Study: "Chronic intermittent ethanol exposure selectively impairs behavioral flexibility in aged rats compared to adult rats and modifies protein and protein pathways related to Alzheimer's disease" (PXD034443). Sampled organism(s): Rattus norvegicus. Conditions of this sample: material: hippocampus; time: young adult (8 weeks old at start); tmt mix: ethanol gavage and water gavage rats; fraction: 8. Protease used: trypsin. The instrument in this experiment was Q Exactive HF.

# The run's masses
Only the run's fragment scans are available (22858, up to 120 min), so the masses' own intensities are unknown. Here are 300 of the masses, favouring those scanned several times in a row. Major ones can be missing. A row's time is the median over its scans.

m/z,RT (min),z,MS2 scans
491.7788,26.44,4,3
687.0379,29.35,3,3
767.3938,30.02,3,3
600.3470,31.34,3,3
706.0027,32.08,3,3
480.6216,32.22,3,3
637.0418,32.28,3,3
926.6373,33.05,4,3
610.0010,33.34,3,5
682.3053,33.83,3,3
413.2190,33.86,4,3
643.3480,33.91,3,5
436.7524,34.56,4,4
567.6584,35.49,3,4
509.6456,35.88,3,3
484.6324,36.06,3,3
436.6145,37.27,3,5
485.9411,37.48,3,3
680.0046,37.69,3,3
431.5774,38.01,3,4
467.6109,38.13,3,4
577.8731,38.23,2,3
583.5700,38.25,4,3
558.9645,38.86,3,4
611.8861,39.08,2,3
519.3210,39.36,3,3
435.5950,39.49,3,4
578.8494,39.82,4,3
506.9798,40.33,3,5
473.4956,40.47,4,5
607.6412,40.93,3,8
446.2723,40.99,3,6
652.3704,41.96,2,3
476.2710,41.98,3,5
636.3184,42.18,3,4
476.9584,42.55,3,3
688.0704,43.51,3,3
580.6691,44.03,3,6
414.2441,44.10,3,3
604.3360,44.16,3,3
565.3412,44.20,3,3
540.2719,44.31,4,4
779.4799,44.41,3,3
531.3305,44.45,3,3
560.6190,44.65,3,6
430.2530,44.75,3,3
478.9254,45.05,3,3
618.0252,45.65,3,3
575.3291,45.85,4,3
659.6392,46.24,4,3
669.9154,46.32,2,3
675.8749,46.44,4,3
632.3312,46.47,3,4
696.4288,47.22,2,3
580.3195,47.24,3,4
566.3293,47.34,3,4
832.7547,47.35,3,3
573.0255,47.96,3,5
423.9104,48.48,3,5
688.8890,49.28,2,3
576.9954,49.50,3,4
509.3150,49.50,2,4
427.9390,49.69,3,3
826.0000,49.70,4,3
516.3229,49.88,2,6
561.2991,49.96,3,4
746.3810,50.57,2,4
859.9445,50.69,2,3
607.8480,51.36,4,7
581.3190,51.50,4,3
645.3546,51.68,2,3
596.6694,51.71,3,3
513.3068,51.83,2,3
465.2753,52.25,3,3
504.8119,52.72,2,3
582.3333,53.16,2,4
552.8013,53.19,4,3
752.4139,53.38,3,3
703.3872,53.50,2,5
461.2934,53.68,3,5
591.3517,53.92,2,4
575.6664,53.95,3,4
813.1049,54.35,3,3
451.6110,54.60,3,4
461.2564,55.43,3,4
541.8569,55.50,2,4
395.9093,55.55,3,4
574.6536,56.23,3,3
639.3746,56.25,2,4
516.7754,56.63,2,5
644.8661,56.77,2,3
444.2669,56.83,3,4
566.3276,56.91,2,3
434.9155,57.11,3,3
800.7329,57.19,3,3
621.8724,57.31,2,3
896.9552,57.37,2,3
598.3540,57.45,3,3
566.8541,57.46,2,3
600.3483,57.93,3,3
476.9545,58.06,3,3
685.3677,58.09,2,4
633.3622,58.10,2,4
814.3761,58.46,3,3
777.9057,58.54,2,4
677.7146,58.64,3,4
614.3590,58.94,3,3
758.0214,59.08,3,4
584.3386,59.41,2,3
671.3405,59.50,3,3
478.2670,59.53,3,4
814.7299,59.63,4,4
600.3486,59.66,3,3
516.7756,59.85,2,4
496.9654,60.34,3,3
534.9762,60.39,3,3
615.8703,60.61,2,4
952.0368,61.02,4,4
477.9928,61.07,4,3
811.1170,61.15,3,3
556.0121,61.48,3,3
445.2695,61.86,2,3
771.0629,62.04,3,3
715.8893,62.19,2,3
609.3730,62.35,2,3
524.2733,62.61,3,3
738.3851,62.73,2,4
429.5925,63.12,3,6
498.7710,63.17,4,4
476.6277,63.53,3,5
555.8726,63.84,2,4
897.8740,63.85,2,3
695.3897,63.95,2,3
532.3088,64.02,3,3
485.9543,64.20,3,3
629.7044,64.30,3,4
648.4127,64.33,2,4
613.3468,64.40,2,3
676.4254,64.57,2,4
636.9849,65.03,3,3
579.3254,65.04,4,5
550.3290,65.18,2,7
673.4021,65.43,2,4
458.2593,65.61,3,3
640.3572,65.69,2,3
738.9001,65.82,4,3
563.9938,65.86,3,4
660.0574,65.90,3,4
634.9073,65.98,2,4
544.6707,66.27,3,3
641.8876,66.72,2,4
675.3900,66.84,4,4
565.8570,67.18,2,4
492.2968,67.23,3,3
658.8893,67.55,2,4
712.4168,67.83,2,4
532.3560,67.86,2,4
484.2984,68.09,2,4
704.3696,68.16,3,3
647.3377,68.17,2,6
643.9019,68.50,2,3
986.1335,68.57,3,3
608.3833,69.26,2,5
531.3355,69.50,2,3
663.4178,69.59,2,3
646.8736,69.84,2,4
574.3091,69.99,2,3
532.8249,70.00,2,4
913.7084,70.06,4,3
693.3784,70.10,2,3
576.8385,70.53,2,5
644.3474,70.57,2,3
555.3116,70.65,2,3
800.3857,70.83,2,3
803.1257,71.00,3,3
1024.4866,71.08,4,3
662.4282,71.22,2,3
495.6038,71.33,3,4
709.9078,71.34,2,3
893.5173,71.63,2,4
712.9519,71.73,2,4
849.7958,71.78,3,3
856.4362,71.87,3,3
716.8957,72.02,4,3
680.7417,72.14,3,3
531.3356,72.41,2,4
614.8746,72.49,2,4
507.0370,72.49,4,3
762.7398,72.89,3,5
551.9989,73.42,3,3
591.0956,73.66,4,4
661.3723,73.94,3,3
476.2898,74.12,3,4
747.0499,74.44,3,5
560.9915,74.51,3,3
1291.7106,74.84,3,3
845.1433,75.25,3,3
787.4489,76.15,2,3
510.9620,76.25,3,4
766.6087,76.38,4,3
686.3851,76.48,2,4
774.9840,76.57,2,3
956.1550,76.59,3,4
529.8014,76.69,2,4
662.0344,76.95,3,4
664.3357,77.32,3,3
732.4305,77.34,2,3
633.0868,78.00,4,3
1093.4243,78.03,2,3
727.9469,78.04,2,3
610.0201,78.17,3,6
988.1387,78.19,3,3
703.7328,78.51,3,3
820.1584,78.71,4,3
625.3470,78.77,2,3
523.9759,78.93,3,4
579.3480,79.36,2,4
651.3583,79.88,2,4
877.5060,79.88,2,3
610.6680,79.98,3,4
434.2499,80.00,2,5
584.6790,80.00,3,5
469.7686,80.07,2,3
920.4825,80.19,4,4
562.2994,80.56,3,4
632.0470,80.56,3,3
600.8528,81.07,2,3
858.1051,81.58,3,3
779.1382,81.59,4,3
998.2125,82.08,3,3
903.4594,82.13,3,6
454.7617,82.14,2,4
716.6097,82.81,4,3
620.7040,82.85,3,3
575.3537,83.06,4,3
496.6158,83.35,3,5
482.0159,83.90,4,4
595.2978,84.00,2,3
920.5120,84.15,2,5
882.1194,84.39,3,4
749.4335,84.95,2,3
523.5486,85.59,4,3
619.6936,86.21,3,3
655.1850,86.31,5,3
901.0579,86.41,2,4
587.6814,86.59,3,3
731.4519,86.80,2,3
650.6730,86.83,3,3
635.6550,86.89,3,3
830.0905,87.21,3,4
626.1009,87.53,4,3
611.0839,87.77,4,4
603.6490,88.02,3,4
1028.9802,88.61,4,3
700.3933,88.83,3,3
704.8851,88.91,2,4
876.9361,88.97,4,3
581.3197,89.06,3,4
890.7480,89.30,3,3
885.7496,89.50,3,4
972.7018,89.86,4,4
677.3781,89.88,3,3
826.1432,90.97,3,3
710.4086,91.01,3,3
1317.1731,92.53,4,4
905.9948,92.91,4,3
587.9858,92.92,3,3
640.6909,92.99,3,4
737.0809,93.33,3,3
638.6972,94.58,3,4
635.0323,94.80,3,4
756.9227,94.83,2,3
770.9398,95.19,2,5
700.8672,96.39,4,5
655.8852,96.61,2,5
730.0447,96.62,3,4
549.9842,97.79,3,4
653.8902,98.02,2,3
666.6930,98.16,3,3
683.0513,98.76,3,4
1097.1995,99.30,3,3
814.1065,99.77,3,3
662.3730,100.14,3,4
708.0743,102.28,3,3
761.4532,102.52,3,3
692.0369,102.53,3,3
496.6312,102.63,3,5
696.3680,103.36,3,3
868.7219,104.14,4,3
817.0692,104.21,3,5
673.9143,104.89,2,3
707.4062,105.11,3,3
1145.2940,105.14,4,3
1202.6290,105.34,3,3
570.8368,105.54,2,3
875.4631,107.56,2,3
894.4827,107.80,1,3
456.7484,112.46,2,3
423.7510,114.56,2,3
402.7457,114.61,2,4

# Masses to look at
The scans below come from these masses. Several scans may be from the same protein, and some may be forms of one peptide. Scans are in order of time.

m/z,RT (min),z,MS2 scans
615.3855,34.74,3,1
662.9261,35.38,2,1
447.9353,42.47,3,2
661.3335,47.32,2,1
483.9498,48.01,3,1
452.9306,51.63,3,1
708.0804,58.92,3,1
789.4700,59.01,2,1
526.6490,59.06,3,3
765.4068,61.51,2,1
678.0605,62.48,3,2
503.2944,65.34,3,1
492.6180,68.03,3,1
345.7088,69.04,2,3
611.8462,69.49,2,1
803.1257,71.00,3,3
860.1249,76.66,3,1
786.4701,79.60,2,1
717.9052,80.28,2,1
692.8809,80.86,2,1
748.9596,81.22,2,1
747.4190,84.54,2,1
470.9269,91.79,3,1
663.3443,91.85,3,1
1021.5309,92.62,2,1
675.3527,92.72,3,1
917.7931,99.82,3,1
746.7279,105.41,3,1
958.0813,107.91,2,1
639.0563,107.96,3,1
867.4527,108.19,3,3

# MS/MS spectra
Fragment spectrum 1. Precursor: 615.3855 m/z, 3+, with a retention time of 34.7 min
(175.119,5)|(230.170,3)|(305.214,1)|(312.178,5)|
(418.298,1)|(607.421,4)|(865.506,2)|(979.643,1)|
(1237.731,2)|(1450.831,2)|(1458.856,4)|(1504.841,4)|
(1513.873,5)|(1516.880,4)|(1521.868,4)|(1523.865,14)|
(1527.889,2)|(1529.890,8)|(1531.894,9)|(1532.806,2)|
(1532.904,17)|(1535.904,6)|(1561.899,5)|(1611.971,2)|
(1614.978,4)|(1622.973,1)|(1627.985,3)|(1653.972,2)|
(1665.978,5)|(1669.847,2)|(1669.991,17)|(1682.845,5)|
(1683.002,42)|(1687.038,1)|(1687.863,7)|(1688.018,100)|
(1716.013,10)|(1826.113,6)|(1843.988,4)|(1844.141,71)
Fragment matches:
y1 +R 175.119
y2 +K(+304.21) 607.421
y4 +EE 865.506
b1 +(+304.21)-L 418.298
b3 +K(+304.21)E 979.643
b5 +EE 1237.731
prec 1844.141
whole tag 305.214
ID: (+304.21)-LK(+304.21)EEEK(+304.21)R, 90%
Source protein: Cullin-5 (Cul5, Q9JJ31) (or a close relative)

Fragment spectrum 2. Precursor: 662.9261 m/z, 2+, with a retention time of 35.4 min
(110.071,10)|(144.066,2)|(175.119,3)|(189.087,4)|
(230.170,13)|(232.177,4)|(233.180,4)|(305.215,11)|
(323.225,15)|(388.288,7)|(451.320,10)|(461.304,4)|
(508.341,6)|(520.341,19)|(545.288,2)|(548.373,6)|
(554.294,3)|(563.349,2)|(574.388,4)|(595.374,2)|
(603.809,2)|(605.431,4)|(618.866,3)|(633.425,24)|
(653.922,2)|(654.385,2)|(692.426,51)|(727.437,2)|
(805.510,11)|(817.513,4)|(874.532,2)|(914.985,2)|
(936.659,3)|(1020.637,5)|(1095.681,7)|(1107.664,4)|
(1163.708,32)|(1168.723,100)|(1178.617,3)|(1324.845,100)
Fragment matches:
y1 +K(+304.21) 451.320
y2 +G 508.341
y3 +S 595.374
y4 +P 692.426
y5 +L 805.510
b2 +SK(+304.21) 520.341
b3 +L 633.425
b5 +PS 817.513
b6 +G 874.532
a3 605.431
prec-H2O^2+ 653.922
prec 1324.845
whole tag 305.215
ID: SK(+304.21)LPSGK(+304.21), 99%
Source protein: Cytoplasmic dynein 1 light intermediate chain 2 (Dync1li2, Q62698)

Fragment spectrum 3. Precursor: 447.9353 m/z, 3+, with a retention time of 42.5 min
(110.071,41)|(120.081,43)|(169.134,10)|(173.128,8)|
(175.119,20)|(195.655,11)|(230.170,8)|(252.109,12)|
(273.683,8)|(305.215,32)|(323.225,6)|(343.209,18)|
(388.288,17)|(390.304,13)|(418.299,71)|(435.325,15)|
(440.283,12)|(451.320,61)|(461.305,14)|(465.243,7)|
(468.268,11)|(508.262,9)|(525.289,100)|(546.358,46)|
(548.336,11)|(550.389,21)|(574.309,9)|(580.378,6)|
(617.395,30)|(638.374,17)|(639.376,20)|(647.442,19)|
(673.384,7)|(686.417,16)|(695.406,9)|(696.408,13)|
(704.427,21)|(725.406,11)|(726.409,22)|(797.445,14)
Fragment matches:
y1 +R 175.119
y4 +GHV 468.268
y5 +G 525.289
y6 +L 638.374
y7 +S 725.406
b1 +(+304.21)-I 418.299
b2 +Q 546.358
b3 +A 617.395
b4 +S 704.427
y5-NH3 508.262
b4-H2O 686.417
a1 390.304
int(GGH) 252.109
Imm-H 110.071
whole tag 305.215
ID: (+304.21)-IQASLGGHVR, 99%
Source protein: Long-chain-fatty-acid--CoA ligase 6 (Acsl6, P33124)

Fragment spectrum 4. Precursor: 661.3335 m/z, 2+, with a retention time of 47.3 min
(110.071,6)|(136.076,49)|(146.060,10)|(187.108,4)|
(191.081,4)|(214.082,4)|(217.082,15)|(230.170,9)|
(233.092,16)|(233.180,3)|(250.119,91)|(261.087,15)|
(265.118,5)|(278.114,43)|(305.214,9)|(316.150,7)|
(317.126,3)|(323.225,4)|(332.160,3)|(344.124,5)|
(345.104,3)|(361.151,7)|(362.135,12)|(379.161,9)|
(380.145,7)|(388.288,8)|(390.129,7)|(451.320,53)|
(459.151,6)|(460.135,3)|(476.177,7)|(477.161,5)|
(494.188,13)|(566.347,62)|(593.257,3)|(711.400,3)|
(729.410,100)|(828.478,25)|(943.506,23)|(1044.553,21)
Fragment matches:
y1 +K(+304.21) 451.320
y2 +D 566.347
y3 +Y 729.410
y4 +V 828.478
y5 +D 943.506
y6 +T 1044.553
b2 +NY 278.114
b3 +T 379.161
b4 +D 494.188
b5 +V 593.257
y3-H2O 711.400
b2-NH3 261.087
b3-H2O 361.151
b3-NH3 362.135
b4-H2O 476.177
b4-NH3 477.161
a2 250.119
int(TD) 217.082
int(YT) 265.118
int(TDV) 316.150
int(YTD) 380.145
Imm-Y 136.076
whole tag 305.214
ID: NYTDVYDK(+304.21), 99%
Source protein: Guanine deaminase (Gda, Q9WTT6)

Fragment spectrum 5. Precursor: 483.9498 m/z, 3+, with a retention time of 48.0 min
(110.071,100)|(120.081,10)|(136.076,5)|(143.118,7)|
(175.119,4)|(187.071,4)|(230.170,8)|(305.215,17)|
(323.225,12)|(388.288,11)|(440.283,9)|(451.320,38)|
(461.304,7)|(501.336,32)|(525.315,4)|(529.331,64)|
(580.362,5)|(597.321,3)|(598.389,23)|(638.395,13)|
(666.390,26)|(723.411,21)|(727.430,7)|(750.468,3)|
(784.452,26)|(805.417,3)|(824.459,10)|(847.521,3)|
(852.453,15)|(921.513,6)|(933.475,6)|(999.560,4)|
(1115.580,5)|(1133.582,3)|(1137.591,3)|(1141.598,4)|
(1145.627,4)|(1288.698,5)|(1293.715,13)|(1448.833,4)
Fragment matches:
y1 +K(+304.21) 451.320
y2 +F 598.389
y3 +E 727.430
y4 +G 784.452
y5 +H 921.513
b2 +(+304.21)-E(-18.01)L 529.331
b3 +H 666.390
b4 +G 723.411
b5 +E 852.453
a2 501.336
a3 638.395
a5 824.459
int(GE) 187.071
Imm-H 110.071
Imm-F 120.081
whole tag 305.215
ID: (+304.21)-E(-18.01)LHGEFK(+304.21), 90%
Source protein: Glycoprotein m6b (Gpm6b, A0A0G2JZB8)

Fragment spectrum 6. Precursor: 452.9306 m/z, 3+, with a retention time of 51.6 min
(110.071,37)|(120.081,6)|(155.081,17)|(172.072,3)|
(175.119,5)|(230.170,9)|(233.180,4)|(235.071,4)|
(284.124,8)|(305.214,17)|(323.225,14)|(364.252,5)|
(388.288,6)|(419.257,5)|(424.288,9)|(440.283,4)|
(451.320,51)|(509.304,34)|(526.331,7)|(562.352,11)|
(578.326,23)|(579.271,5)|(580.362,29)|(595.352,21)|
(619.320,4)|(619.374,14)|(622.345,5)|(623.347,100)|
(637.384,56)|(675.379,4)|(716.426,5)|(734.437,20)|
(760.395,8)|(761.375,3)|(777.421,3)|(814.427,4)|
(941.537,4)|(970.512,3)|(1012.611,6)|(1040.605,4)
Fragment matches:
y1 +K(+304.21) 451.320
y2 +E 580.362
y3 +G 637.384
y4 +P 734.437
b2 +(+304.21)-FG 509.304
b3 +N 623.347
b5 +PG 777.421
y2-H2O 562.352
y3-H2O 619.374
y4-H2O 716.426
b5-NH3 760.395
a1 424.288
a3 595.352
int(PG) 155.081
int(GN) 172.072
int(PGE) 284.124
Imm-F 120.081
whole tag 305.214
ID: (+304.21)-FGNPGEK(+304.21), 99%
Source protein: Probable ATP-dependent RNA helicase DDX5 (Ddx5, A0A8I6G4Y3)

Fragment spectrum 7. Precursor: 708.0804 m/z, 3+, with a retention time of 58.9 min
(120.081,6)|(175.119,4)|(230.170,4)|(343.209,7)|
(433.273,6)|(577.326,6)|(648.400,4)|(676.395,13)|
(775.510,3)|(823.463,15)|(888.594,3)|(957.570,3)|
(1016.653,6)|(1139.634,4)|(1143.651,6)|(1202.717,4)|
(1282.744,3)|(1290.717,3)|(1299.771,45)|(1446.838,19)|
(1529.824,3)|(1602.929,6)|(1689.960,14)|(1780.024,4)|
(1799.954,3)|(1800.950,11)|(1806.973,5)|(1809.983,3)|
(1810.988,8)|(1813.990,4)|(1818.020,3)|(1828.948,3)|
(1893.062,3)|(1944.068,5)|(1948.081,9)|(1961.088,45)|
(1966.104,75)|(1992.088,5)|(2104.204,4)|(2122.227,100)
Fragment matches:
y1 +R 175.119
y3 +PA 343.209
y4 +K(+304.21) 775.510
y5 +I 888.594
y6 +Q 1016.653
y8 +GE 1202.717
y9 +P 1299.771
y10 +F 1446.838
y12 +GV 1602.929
y13 +S 1689.960
b1 +(+304.21)-Q 433.273
b3 +SG 577.326
b4 +V 676.395
b5 +F 823.463
b11 1780.024
y9-NH3 1282.744
a4 648.400
prec 2122.227
int(PGEQIK(+304.21)) 957.570
Imm-F 120.081
ID: (+304.21)-QSGVFPGEQIK(+304.21)PAR, 99%
Source protein: 1-acylglycerol-3-phosphate O-acyltransferase 3 (Predicted), isoform CRA_b (Agpat3, A6JK33)

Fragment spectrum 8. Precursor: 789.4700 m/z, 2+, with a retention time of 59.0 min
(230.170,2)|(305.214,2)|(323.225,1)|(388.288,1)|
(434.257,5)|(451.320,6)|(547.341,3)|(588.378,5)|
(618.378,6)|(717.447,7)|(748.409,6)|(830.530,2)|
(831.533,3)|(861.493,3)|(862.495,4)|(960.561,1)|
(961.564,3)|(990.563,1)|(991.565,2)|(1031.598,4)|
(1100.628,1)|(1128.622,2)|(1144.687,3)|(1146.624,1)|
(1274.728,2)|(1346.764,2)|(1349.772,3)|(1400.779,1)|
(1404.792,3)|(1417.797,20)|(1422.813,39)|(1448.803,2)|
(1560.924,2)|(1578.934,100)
Fragment matches:
y1 +K(+304.21) 451.320
y2 +H 588.378
y3 +C(+57.02) 748.409
y4 +L 861.493
y5 +V 960.561
y6 +A 1031.598
y7 +I 1144.687
b1 +(+304.21)-E 434.257
b2 +I 547.341
b3 +A 618.378
b4 +V 717.447
b5 +L 830.530
b6 +C(+57.02) 990.563
whole tag 305.214
ID: (+304.21)-EIAVLC(+57.02)HK(+304.21), 99%
Source protein: Amphiphysin (Amph, O08838)

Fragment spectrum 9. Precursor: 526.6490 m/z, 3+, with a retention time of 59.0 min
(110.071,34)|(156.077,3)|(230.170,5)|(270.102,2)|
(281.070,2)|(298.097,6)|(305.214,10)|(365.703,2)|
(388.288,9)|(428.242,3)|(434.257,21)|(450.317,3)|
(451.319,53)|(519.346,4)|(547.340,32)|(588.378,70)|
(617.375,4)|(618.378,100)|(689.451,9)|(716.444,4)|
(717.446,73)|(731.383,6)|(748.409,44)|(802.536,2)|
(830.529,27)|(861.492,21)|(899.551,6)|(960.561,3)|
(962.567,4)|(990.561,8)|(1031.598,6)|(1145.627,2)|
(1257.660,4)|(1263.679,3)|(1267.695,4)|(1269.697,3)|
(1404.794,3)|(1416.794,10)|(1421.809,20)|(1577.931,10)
Same neutral mass as scan 8, at another charge and at about the same time. Recurring here: that scan's b5, b6, y1, y2, y3, y4, y5 and y6.
Fragment matches:
y1 +K(+304.21) 451.319
y2 +H 588.378
y3 +C(+57.02) 748.409
y4 +L 861.492
y5 +V 960.561
y6 +A 1031.598
b1 +(+304.21)-E 434.257
b2 +I 547.340
b3 +A 618.378
b4 +V 717.446
b5 +L 830.529
b6 +C(+57.02) 990.561
y3-NH3 731.383
a2 519.346
a4 689.451
a5 802.536
a6 962.567
prec 1577.931
int(C(+57.02)H-CO) 270.102
int(C(+57.02)H) 298.097
Imm-H 110.071
whole tag 305.214
ID: (+304.21)-EIAVLC(+57.02)HK(+304.21), 99%
Source protein: Amphiphysin (Amph, O08838)

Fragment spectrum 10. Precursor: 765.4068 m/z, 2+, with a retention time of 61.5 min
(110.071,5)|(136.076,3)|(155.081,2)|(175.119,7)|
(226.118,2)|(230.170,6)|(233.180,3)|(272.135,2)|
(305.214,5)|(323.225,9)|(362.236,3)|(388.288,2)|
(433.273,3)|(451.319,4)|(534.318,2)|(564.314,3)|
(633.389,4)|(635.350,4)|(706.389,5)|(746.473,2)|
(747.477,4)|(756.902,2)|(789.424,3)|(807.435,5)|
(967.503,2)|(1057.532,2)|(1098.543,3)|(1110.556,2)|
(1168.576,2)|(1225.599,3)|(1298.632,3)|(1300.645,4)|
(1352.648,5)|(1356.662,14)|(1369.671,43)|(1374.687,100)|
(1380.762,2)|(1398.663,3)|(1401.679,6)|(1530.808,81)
Fragment matches:
y1 +R 175.119
y11 1168.576
b1 +(+304.21)-G 362.236
b2 +A 433.273
b3 +M 564.314
b4 +A 635.350
b5 +A 706.389
b6 +T 807.435
b8 +YS 1057.532
y2-NH3 272.135
b6-H2O 789.424
b9-H2O 1110.556
Imm-Y 136.076
whole tag 305.214
ID: (+304.21)-GAMAATYSALNR, 90%
Source protein: Ribosomal protein S6 kinase (Rps6ka3, A0A8I6AR08)

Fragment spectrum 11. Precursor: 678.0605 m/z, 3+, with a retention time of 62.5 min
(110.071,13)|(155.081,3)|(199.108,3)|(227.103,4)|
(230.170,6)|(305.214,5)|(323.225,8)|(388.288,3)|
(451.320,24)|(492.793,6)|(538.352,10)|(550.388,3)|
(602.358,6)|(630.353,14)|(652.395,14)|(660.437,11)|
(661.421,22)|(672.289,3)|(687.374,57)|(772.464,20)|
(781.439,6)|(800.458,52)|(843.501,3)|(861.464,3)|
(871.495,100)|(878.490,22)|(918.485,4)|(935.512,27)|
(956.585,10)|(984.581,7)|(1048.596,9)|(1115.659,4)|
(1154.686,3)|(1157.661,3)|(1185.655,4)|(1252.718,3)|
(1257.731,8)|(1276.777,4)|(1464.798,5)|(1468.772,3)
Fragment matches:
y1 +K(+304.21) 451.320
y2 +S 538.352
y3 +N 652.395
y4 +E 781.439
y5 +P 878.490
y6 +G 935.512
y7 +L 1048.596
b3 +(+304.21)-STH 630.353
b4 +G 687.374
b5 +L 800.458
b6 +A 871.495
b7 +I 984.581
b7^2+ 492.793
b9 +LG 1154.686
y5-NH3 861.464
y6-NH3 918.485
a3 602.358
a5 772.464
a6 843.501
a7 956.585
int(GP) 155.081
int(PE-CO) 199.108
int(PE) 227.103
Imm-H 110.071
whole tag 305.214
ID: (+304.21)-STHGLAILGPENSK(+304.21), 99%
Source protein: Presequence protease, mitochondrial (Pitrm1, A0A0G2K6D5)

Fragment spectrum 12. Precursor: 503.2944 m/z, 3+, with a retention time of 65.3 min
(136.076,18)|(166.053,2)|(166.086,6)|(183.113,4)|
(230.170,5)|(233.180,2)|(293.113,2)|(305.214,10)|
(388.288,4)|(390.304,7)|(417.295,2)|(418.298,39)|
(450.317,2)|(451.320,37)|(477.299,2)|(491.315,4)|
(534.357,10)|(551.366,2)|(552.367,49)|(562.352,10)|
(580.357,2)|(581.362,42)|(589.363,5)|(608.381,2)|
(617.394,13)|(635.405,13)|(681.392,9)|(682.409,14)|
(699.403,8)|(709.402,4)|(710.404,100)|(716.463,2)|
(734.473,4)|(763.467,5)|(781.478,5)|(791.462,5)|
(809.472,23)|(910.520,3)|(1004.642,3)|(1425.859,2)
Fragment matches:
y1 +K(+304.21) 451.320
y2 +T 552.367
y3 +M(+15.99) 699.403
b1 +(+304.21)-L 418.298
b2 +Y 581.362
b3 +E 710.404
b4 +V 809.472
y2-H2O 534.357
y3-CH4SO 635.405
y3-H2O 681.392
y4-CH4SO 734.473
b4-H2O 791.462
a1 390.304
a3 682.409
a4 781.478
int(YE) 293.113
Imm-Y 136.076
whole tag 305.214
ID: (+304.21)-LYEVM(+15.99)TK(+304.21), 99%
Source protein: Amphiphysin (Amph, O08838)

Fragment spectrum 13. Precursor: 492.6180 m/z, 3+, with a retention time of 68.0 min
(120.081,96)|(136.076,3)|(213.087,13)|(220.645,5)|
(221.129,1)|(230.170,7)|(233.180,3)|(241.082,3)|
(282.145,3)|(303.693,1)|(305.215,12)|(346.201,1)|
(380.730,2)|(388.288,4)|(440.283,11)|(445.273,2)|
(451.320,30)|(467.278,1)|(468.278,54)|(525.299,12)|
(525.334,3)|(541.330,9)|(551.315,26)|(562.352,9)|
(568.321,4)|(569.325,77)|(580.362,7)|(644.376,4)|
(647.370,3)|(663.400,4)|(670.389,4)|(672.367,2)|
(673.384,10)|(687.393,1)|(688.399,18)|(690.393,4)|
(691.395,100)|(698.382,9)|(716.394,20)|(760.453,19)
Fragment matches:
y1 +K(+304.21) 451.320
y2 +E 580.362
y3 +T(-18.01) 663.400
y4 +P 760.453
y4^2+ 380.730
b1 +(+304.21)-Y 468.278
b2 +T 569.325
b3 +F 716.394
y2-H2O 562.352
b2-H2O 551.315
b3-H2O 698.382
a1 440.283
a2 541.330
a3 688.399
int(T(-18.01)E) 213.087
Imm-F 120.081
Imm-Y 136.076
whole tag 305.215
ID: (+304.21)-YTFPT(-18.01)EK(+304.21), 85%
Source protein: Guanine deaminase (Gda, Q9WTT6)

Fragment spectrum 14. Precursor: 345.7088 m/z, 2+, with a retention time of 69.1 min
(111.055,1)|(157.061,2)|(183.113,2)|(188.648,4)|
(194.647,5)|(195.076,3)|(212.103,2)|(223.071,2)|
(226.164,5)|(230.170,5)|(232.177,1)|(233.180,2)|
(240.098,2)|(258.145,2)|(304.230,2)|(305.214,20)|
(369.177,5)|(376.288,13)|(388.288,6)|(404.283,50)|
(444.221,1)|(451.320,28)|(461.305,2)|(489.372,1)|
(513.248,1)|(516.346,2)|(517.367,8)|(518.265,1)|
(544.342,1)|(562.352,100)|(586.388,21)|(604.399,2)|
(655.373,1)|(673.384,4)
Fragment matches: -
ID: unidentified

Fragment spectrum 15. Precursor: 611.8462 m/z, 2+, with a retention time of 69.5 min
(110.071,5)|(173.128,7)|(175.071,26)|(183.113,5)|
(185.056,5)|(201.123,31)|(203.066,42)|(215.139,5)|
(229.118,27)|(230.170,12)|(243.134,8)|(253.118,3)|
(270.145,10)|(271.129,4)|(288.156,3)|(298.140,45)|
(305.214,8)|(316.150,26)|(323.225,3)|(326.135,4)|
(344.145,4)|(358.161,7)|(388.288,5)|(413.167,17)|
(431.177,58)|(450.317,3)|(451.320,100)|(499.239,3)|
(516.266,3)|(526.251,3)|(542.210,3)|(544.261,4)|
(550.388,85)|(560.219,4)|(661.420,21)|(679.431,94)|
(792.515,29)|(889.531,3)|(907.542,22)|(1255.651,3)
Fragment matches:
y1 +K(+304.21) 451.320
y2 +V 550.388
y3 +E 679.431
y4 +I 792.515
y5 +D 907.542
b2 +DS 203.066
b3 +L 316.150
b4 +D 431.177
b5 +I 544.261
y3-H2O 661.420
y5-H2O 889.531
b2-H2O 185.056
b3-H2O 298.140
b4-H2O 413.167
b5-H2O 526.251
a2 175.071
a3 288.156
a5 516.266
int(SL-CO) 173.128
int(SL-H2O) 183.113
int(SL) 201.123
int(IE-CO) 215.139
int(LD) 229.118
int(IE) 243.134
int(DIE) 358.161
whole tag 305.214
ID: DSLDIEVK(+304.21), 99%
Source protein: Endophilin-A2 (Sh3gl1, O35964)

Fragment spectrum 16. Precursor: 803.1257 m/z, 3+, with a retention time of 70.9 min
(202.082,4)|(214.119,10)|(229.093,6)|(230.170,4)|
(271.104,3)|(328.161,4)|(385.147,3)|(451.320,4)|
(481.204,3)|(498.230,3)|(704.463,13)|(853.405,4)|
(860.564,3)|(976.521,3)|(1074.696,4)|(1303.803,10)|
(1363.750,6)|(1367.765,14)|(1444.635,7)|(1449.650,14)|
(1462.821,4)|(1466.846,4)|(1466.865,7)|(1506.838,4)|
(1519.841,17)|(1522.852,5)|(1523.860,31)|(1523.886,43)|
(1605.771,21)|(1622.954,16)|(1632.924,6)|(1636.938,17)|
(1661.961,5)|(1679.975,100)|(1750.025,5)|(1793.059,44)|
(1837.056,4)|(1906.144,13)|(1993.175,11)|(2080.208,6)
Fragment matches:
y1 +K(+304.21) 451.320
y4 +PGV 704.463
y5 +R 860.564
y7 +TL 1074.696
y9 +TQ 1303.803
y10 +Y 1466.865
y11 +G 1523.886
y12 +V 1622.954
y13 +G 1679.975
y14 +I 1793.059
y15 +L 1906.144
y16 +S 1993.175
y17 +S 2080.208
b2 +VN 214.119
b3 +N 328.161
y13-H2O 1661.961
int(NS) 202.082
int(NN) 229.093
ID: VNNSSLIGVGYTQTLRPGVK(+304.21), 99%
Source protein: Non-selective voltage-gated ion channel VDAC2 (Vdac2, P81155)

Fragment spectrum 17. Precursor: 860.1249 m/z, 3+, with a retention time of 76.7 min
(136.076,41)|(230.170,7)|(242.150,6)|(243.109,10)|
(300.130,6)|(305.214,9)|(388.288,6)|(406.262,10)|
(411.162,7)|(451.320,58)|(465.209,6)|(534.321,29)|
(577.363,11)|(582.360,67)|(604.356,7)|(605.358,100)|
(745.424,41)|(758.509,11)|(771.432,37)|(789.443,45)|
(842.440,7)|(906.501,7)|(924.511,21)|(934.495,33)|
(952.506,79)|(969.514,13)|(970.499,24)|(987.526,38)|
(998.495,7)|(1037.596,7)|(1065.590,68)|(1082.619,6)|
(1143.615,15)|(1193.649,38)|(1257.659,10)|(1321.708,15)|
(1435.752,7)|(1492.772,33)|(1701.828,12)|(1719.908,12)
Fragment matches:
y1 +K(+304.21) 451.320
y2 +M 582.360
y3 +Y 745.424
y5 +QN 987.526
y7 +GV 1143.615
y8 +N 1257.659
b1 +(+304.21)-T 406.262
b2 +Q 534.321
b3 +A 605.358
b5 +PS 789.443
b6 +Y 952.506
b7 +L 1065.590
b8 +Q 1193.649
b9 +Q 1321.708
b10 +N 1435.752
b11 +G 1492.772
b13 +VQ 1719.908
y4-NH3 842.440
y5-NH3 970.499
b5-H2O 771.432
b6-H2O 934.495
a3 577.363
a6 924.511
a7 1037.596
int(LQ) 242.150
int(QN) 243.109
int(QNG) 300.130
Imm-Y 136.076
whole tag 305.214
ID: (+304.21)-TQAPSYLQQNGVQNYMK(+304.21), 99%
Source protein: Cullin-5 (Cul5, Q9JJ31)

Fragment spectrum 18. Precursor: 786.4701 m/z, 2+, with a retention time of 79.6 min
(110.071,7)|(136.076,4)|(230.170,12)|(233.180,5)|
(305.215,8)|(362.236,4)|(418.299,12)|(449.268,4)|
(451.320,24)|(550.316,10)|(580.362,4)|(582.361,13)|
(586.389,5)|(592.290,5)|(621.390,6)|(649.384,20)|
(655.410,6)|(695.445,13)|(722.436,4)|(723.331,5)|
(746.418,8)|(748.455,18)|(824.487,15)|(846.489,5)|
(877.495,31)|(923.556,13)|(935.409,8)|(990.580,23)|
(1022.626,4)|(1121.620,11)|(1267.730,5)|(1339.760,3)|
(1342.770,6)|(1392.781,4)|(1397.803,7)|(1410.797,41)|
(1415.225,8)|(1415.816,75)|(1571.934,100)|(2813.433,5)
Fragment matches:
y1 +K(+304.21) 451.320
y2 +M 582.361
y3 +L 695.445
y4 +E 824.487
y5 +V 923.556
y6 +V 1022.626
b1 +(+304.21)-G 362.236
b2 +S 449.268
b3 +T 550.316
b4 +V 649.384
b5 +V 748.455
b6 +E 877.495
b7 +L 990.580
b8 +M 1121.620
a4 621.390
prec 1571.934
whole tag 305.215
ID: (+304.21)-GSTVVELMK(+304.21), 99%
Source protein: Glutamate receptor-interacting protein 1 (Grip1, P97879)

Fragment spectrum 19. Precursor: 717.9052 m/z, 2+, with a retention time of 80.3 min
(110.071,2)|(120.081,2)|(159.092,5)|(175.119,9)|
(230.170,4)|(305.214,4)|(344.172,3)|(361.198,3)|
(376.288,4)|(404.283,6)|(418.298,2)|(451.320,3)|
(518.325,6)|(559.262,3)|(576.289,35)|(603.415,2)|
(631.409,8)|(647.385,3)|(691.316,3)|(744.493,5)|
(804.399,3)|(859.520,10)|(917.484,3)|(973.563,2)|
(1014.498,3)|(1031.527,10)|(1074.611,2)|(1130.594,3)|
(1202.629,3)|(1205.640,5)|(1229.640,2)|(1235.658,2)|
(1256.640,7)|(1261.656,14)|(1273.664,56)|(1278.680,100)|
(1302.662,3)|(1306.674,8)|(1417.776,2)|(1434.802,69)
Fragment matches:
y1 +R 175.119
y2 +W 361.198
y4 +NT 576.289
y5 +D 691.316
y6 +I 804.399
y7 +I 917.484
y8 +N 1031.527
b1 +(+304.21)-V 404.283
b2 +N 518.325
b3 +I 631.409
b4 +I 744.493
b5 +D 859.520
b6 +N 973.563
b7 +T 1074.611
y2-NH3 344.172
y4-NH3 559.262
y8-NH3 1014.498
a1 376.288
a3 603.415
prec 1434.802
Imm-W 159.092
whole tag 305.214
ID: (+304.21)-VNIIDNTWR, 99%
Source protein: Metaxin (Mtx3, A0ABK0LPS2)

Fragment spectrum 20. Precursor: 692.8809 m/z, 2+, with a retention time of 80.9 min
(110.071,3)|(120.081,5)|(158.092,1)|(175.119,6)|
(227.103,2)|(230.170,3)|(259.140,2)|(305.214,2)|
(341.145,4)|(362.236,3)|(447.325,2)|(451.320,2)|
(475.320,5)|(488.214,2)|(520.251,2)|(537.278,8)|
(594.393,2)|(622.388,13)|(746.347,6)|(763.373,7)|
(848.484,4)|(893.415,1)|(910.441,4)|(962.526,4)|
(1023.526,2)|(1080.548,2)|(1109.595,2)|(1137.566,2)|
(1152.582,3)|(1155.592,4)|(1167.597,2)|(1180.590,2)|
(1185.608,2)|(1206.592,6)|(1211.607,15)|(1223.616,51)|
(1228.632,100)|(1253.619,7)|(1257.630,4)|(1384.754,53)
Fragment matches:
y1 +R 175.119
y4 +NFT 537.278
y6 +PE 763.373
y7 +F 910.441
y8 +L 1023.526
b1 +(+304.21)-G 362.236
b2 +L 475.320
b3 +F 622.388
b5 +PE 848.484
b6 +N 962.526
b7 +F 1109.595
y1-NH3 158.092
y2-NH3 259.140
y4-NH3 520.251
y6-NH3 746.347
y7-NH3 893.415
a2 447.325
a3 594.393
prec 1384.754
int(PEN) 341.145
int(FPEN) 488.214
Imm-F 120.081
whole tag 305.214
ID: (+304.21)-GLFPENFTR, 99%
Source protein: Amphiphysin (Amph, O08838)

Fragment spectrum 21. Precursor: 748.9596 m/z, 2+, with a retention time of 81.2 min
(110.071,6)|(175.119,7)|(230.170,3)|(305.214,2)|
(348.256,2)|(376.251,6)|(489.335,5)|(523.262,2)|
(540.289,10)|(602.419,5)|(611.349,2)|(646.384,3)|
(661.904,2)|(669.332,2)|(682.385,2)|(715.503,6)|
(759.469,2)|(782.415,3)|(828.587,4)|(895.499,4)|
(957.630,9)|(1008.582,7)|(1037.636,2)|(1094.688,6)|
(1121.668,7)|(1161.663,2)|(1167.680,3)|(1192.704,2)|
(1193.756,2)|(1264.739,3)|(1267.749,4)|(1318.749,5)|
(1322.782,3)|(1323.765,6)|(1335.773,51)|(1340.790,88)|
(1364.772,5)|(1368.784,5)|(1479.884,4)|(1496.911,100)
Fragment matches:
y1 +R 175.119
y4 +HVE 540.289
y5 +E 669.332
y6 +L 782.415
y7 +L 895.499
y8 +L 1008.582
y9 +I 1121.668
b1 +(+304.21)-A 376.251
b2 +I 489.335
b3 +L 602.419
b4 +L 715.503
b5 +L 828.587
b6 +E 957.630
b7 +H 1094.688
b8 +V 1193.756
b9^2+ +E 661.904
y4-NH3 523.262
a1 348.256
prec 1496.911
Imm-H 110.071
whole tag 305.214
ID: (+304.21)-AILLLEHVER, 99%
Source protein: Long-chain-fatty-acid--CoA ligase 6 (Acsl6, P33124)

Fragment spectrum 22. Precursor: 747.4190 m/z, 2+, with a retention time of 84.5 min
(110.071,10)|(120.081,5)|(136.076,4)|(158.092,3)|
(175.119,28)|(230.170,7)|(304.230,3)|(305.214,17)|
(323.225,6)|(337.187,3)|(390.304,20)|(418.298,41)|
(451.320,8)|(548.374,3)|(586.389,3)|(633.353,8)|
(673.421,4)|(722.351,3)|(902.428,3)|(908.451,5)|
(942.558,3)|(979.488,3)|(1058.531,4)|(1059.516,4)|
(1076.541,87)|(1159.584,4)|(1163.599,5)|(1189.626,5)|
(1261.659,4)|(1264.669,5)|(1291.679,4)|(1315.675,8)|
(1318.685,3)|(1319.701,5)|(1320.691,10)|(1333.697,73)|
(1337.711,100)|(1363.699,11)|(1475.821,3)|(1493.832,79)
Fragment matches:
y1 +R 175.119
y6 722.351
y8 +SV 908.451
y9 +A 979.488
y10 +P 1076.541
b1 +(+304.21)-L 418.298
b3 +PA 586.389
b4 +S 673.421
y1-NH3 158.092
y10-H2O 1058.531
y10-NH3 1059.516
b7-H2O 942.558
a1 390.304
prec 1493.832
whole tag 305.214
ID: (+304.21)-LPASVSTIMDR, 99%
Source protein: Aminopeptidase N (Anpep, P15684)

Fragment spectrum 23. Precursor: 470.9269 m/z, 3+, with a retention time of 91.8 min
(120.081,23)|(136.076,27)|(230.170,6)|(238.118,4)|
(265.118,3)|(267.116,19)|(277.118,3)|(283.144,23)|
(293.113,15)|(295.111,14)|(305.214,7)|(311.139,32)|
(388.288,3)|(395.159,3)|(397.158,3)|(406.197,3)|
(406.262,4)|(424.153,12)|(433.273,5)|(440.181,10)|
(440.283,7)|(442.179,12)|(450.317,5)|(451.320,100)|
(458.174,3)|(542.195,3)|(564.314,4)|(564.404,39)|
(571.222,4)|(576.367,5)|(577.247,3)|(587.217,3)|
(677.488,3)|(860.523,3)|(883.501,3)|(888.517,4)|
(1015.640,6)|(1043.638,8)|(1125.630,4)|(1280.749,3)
Fragment matches:
y1 +K(+304.21) 451.320
y2 +L 564.404
y3 +I 677.488
b2 +FY 311.139
b3 +M 442.179
a2 283.144
int(YE-CO) 265.118
int(YM-CO) 267.116
int(YE) 293.113
int(YM) 295.111
int(YEI) 406.197
int(MYE) 424.153
int(YMY) 458.174
int(YMYE) 587.217
Imm-F 120.081
Imm-Y 136.076
whole tag 305.214
ID: FYMYEILK(+304.21), 50%; else FYMYELLK(+304.21), 50%
The I/L forms fit the peaks equally well.
Source protein: Casein kinase II subunit alpha (Csnk2a1, P19139)

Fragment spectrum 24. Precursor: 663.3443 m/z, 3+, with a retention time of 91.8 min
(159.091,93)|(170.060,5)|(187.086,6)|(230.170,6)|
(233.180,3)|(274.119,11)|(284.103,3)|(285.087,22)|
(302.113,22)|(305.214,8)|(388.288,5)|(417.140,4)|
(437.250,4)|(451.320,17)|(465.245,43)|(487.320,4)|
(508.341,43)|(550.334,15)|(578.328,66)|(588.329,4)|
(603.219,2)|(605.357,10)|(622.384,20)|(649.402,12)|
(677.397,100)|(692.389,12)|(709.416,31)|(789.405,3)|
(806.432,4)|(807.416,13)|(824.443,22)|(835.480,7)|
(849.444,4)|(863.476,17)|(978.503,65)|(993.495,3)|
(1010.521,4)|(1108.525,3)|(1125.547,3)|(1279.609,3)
Fragment matches:
y1 +K(+304.21) 451.320
y2 +G 508.341
y3 +N 622.384
y4 +S 709.416
y5 +D 824.443
y6 +W 1010.521
y7 +D 1125.547
b1 +(+304.21)-C(+57.02) 465.245
b2 +I 578.328
b3 +V 677.397
b4 +W 863.476
b5 +D 978.503
b7 +WD 1279.609
y3-NH3 605.357
y4-NH3 692.389
y5-H2O 806.432
y5-NH3 807.416
y6-NH3 993.495
y7-NH3 1108.525
a1 437.250
a2 550.334
a3 649.402
a4 835.480
int(WD-CO) 274.119
int(WD) 302.113
int(DWD) 417.140
int(WDWD) 603.219
Imm-W 159.091
whole tag 305.214
ID: (+304.21)-C(+57.02)IVWDWDSNGK(+304.21), 99%
Source protein: Copine 4 (Cpne4, A0ABK0LVU1)

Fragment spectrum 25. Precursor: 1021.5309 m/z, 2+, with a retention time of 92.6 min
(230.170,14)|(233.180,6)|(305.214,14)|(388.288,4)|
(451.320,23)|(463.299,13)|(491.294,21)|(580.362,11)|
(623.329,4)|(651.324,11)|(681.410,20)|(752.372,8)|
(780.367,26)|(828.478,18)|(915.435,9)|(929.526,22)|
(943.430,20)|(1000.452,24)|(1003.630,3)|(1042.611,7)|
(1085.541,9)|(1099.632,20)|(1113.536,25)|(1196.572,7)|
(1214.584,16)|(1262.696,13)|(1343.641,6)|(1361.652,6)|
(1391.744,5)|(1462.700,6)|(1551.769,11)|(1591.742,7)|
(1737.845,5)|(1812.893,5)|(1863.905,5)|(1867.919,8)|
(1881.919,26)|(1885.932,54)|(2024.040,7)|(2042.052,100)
Fragment matches:
y1 +K(+304.21) 451.320
y2 +E 580.362
y3 +T 681.410
y4 +F 828.478
y5 +T 929.526
y6 +L 1042.611
y7 +G 1099.632
y8 +Y 1262.696
y9 +E 1391.744
y10 +C(+57.02) 1551.769
b1 +(+304.21)-W 491.294
b2 +C(+57.02) 651.324
b3 +E 780.367
b4 +Y 943.430
b5 +G 1000.452
b6 +L 1113.536
b7 +T 1214.584
b8 +F 1361.652
b9 +T 1462.700
b10 +E 1591.742
b7-H2O 1196.572
b8-H2O 1343.641
a1 463.299
a2 623.329
a3 752.372
a4 915.435
a6 1085.541
prec 2042.052
whole tag 305.214
ID: (+304.21)-WC(+57.02)EYGLTFTEK(+304.21), 99%
Source protein: Non-selective voltage-gated ion channel VDAC2 (Vdac2, P81155)

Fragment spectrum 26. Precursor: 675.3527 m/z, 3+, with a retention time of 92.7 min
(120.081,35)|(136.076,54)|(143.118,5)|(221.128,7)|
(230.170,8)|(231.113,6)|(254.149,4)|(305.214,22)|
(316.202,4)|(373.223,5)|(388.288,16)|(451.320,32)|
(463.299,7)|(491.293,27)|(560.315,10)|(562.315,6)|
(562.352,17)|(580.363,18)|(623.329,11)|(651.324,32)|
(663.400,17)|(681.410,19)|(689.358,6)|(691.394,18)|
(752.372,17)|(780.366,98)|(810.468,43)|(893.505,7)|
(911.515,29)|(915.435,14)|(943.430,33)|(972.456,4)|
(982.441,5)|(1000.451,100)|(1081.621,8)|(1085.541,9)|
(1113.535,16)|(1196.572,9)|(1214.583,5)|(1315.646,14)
Against scan 25, this peptide measures about 18.01 Da lighter. Recurring here: that scan's b2, b3, b4, b5, b6, b7, y1 and y2. Moved by the same mass: scan 25's y3 to 663.400, y4 to 810.468, y5 to 911.515, y7 to 1081.621.
Fragment matches:
y1 +K(+304.21) 451.320
y2 +E 580.363
y3 +T(-18.01) 663.400
y4 +F 810.468
y5 +T 911.515
y7 +GL 1081.621
b1 +(+304.21)-W 491.293
b2 +C(+57.02) 651.324
b3 +E 780.366
b4 +Y 943.430
b5 +G 1000.451
b6 +L 1113.535
b7 +T 1214.583
y2-H2O 562.352
y5-H2O 893.505
b5-H2O 982.441
b7-H2O 1196.572
a1 463.299
a2 623.329
a3 752.372
a4 915.435
a5 972.456
a6 1085.541
int(FT(-18.01)) 231.113
Imm-F 120.081
Imm-Y 136.076
whole tag 305.214
ID: (+304.21)-WC(+57.02)EYGLTFT(-18.01)EK(+304.21), 75%; else (+304.21)-WC(+57.02)EYGLTFTE(-18.01)K(+304.21), 5%
The fragments leave the site open.
Source protein: Non-selective voltage-gated ion channel VDAC2 (Vdac2, P81155), if the peptide is right

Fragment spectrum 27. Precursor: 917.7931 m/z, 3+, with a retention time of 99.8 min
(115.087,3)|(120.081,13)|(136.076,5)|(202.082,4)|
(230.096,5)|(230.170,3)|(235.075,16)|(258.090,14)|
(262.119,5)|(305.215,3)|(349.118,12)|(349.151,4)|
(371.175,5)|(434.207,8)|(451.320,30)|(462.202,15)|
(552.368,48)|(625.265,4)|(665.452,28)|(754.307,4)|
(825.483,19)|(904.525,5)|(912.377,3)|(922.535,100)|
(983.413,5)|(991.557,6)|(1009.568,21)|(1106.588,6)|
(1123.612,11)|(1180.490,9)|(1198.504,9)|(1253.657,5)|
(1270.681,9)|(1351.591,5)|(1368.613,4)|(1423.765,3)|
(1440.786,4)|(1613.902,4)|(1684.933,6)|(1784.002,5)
Fragment matches:
y1 +K(+304.21) 451.320
y2 +T 552.368
y3 +L 665.452
y4 +C(+57.02) 825.483
y5 +P 922.535
y6 +S 1009.568
y7 +N 1123.612
y8 +F 1270.681
y10 +GI 1440.786
b2 +M(+15.99)S 235.075
b3 +N 349.118
b4 +I 462.202
b5 +Y 625.265
b6 +E 754.307
b8 +SA 912.377
b9 +A 983.413
b11 +NT 1198.504
b13 +LG 1368.613
y5-H2O 904.525
y6-H2O 991.557
y7-NH3 1106.588
y8-NH3 1253.657
y10-NH3 1423.765
b11-H2O 1180.490
b13-NH3 1351.591
a4 434.207
int(SN) 202.082
int(PC(+57.02)-CO) 230.096
int(PC(+57.02)) 258.090
int(FN) 262.119
int(FNS) 349.151
int(PC(+57.02)L) 371.175
Imm-F 120.081
Imm-Y 136.076
whole tag 305.215
ID: M(+15.99)SNIYESAANTLGIFNSPC(+57.02)LTK(+304.21), 99%
Source protein: Copine 4 (Cpne4, A0ABK0LVU1)

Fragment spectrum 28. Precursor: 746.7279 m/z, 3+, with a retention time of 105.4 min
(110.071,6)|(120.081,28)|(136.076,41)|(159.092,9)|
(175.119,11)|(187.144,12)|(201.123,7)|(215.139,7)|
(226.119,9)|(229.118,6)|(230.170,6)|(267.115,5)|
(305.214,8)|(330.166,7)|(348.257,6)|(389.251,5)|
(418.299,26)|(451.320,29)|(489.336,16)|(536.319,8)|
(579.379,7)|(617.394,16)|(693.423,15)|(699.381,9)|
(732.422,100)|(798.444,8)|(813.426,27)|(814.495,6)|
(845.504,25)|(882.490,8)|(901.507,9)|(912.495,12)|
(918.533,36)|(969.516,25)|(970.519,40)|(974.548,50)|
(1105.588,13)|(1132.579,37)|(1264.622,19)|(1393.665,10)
Fragment matches:
y1 +R 175.119
y3 +TI 389.251
y4 +F 536.319
y5 +Y 699.381
y6 +N 813.426
y7 +V 912.495
y8 +G 969.516
y9 +Y 1132.579
b1 +(+304.21)-I 418.299
b2 +A 489.336
b3 +Q 617.394
b4 +D 732.422
b5 +L 845.504
b6 +E 974.548
b7 +M 1105.588
int(TI-CO) 187.144
int(DL-CO) 201.123
int(TI) 215.139
int(DL) 229.118
Imm-F 120.081
Imm-Y 136.076
whole tag 305.214
y8 isotope 970.519
ID: (+304.21)-IAQDLEMYGVNYFTIR via the M+1 peak, 99%
Source protein: Merlin (Nf2, Q63648)

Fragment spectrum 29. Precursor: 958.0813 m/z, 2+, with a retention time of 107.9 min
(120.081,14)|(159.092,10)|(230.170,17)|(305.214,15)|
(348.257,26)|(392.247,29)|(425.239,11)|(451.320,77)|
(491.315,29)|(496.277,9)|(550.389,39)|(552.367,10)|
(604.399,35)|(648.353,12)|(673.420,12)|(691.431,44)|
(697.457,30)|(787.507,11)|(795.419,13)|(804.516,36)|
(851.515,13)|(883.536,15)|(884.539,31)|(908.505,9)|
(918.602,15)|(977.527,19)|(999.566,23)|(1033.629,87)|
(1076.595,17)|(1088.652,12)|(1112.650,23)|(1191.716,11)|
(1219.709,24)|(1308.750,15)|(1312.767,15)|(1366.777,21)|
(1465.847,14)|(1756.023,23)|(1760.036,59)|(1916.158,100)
Fragment matches:
y1 +K(+304.21) 451.320
y2 +V 550.389
y3 +F 697.457
y4 +W 883.536
b1 +(+304.21)-S 392.247
b2 +V 491.315
b3 +L 604.399
b4 +S 691.431
b5 +I 804.516
b4-H2O 673.420
Imm-F 120.081
Imm-W 159.092
whole tag 305.214
ID: (+304.21)-SVLSILDWFVK(+304.21), 99%
Source protein: Alpha-N-acetylgalactosaminidase (Naga, Q66H12)

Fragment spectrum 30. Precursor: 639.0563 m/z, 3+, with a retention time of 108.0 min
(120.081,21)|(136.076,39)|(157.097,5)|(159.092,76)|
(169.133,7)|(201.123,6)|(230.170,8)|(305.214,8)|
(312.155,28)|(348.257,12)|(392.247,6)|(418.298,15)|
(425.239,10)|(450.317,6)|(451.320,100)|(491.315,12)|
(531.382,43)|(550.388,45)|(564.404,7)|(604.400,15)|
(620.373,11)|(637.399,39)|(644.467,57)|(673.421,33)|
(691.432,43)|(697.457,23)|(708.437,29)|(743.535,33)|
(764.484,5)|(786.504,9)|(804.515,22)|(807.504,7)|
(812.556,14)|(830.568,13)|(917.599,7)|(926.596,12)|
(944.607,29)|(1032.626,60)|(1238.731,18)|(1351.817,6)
Same neutral mass as scan 29, in a different charge state and at about the same time. The peaks in common include scan 29's b1, b2, b3, b4, b5, y1, y2 and y3.
Fragment matches:
y1 +K(+304.21) 451.320
y2 +V 550.388
y3 +F 697.457
b1 +(+304.21)-S 392.247
b2 +V 491.315
b3 +L 604.400
b4 +S 691.432
b5 +I 804.515
b6 +L 917.599
b7 +D 1032.626
b4-H2O 673.421
b5-H2O 786.504
int(LS) 201.123
Imm-F 120.081
Imm-W 159.092
whole tag 305.214
ID: (+304.21)-SVLSILDWFVK(+304.21), 99%
Source protein: Alpha-N-acetylgalactosaminidase (Naga, Q66H12)

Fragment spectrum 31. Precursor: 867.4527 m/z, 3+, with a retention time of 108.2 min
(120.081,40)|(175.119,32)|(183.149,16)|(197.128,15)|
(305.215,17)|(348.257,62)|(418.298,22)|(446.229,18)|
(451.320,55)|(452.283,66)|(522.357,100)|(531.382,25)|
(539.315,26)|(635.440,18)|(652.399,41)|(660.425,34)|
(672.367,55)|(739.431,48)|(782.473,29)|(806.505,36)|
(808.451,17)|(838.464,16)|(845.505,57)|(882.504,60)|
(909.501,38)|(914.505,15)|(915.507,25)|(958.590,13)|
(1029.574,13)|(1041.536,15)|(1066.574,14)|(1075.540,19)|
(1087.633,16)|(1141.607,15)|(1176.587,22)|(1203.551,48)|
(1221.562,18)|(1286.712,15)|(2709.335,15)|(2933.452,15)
Fragment matches:
y1 +K(+304.21) 451.320
y2 +A 522.357
y3 +I 635.440
y5 +GN 806.505
b1 +(+304.21)-F 452.283
b2 +S 539.315
b3 +L 652.399
b4 +S 739.431
b8 1221.562
b8-H2O 1203.551
Imm-F 120.081
whole tag 305.215
ID: (+304.21)-FSLSC(+47.98)TETLMSELGNIAK(+304.21), 85%
Source protein: Guanine deaminase (Gda, Q9WTT6)

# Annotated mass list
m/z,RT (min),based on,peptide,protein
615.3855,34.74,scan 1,(+304.21)-LK(+304.21)EEEK(+304.21)R,Cul5 (or a close relative)
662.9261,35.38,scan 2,SK(+304.21)LPSGK(+304.21),Dync1li2
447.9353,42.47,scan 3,(+304.21)-IQASLGGHVR,Acsl6
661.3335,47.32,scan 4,NYTDVYDK(+304.21),Gda
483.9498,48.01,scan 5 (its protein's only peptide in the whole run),(+304.21)-E(-18.01)LHGEFK(+304.21),Gpm6b (rests on one peptide)
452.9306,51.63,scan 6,(+304.21)-FGNPGEK(+304.21),Ddx5
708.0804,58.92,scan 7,(+304.21)-QSGVFPGEQIK(+304.21)PAR,Agpat3
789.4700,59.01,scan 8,(+304.21)-EIAVLC(+57.02)HK(+304.21),Amph
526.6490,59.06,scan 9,(+304.21)-EIAVLC(+57.02)HK(+304.21),Amph
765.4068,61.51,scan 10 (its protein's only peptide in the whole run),(+304.21)-GAMAATYSALNR,Rps6ka3 (rests on one peptide)
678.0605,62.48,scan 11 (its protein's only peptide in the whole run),(+304.21)-STHGLAILGPENSK(+304.21),Pitrm1 (rests on one peptide)
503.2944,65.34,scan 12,(+304.21)-LYEVM(+15.99)TK(+304.21),Amph
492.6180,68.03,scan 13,(+304.21)-YTFPT(-18.01)EK(+304.21),Gda
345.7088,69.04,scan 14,unknown,-
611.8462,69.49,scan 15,DSLDIEVK(+304.21),Sh3gl1
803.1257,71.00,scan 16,VNNSSLIGVGYTQTLRPGVK(+304.21),Vdac2
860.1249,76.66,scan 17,(+304.21)-TQAPSYLQQNGVQNYMK(+304.21),Cul5
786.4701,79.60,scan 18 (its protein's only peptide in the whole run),(+304.21)-GSTVVELMK(+304.21),Grip1 (rests on one peptide)
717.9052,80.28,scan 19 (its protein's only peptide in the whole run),(+304.21)-VNIIDNTWR,Mtx3 (rests on one peptide)
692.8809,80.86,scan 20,(+304.21)-GLFPENFTR,Amph
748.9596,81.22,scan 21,(+304.21)-AILLLEHVER,Acsl6
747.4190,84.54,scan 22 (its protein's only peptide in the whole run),(+304.21)-LPASVSTIMDR,Anpep (rests on one peptide)
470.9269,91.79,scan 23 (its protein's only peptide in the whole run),FYMYEILK(+304.21) (I or L uncertain),Csnk2a1 (rests on one peptide)
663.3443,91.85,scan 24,(+304.21)-C(+57.02)IVWDWDSNGK(+304.21),Cpne4
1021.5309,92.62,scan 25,(+304.21)-WC(+57.02)EYGLTFTEK(+304.21),Vdac2
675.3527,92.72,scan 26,(+304.21)-WC(+57.02)EYGLTFT(-18.01)EK(+304.21) (uncertain),"Vdac2, if the peptide is right"
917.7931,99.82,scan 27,M(+15.99)SNIYESAANTLGIFNSPC(+57.02)LTK(+304.21),Cpne4
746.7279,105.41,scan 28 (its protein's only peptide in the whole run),(+304.21)-IAQDLEMYGVNYFTIR via the M+1 peak,Nf2 (rests on one peptide)
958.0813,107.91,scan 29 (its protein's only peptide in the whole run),(+304.21)-SVLSILDWFVK(+304.21),Naga (rests on one peptide)
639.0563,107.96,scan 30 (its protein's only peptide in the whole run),(+304.21)-SVLSILDWFVK(+304.21),Naga (rests on one peptide)
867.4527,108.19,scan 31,(+304.21)-FSLSC(+47.98)TETLMSELGNIAK(+304.21),Gda

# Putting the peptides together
- Scans 1 and 17: 2 peptides of Cullin-5 (Cul5, Q9JJ31). These scans cover residues 216-232 and 238-244 of its 780 residues. 1 of the peptides could also come from a close relative.
- Scans 3 and 21: 2 peptides of Long-chain-fatty-acid--CoA ligase 6 (Acsl6, P33124). These scans cover residues 206-215 and 420-429 of its 697 residues.
- Scans 4, 13 and 31: 3 peptides of Guanine deaminase (Gda, Q9WTT6). These scans cover residues 106-112, 214-231 and 260-267 of its 454 residues.
- Scans 8, 9, 12 and 20: 3 peptides of Amphiphysin (Amph, O08838). These scans cover residues 219-233 and 672-680 of its 683 residues.
- Scans 16 and 25: 2 peptides of Non-selective voltage-gated ion channel VDAC2 (Vdac2, P81155). These scans cover residues 76-86 and 249-268 of its 295 residues. Scan 26 may belong here too.
- Scans 24 and 27: 2 peptides of Copine 4 (Cpne4, A0ABK0LVU1). These scans cover residues 22-43 and 246-256 of its 575 residues.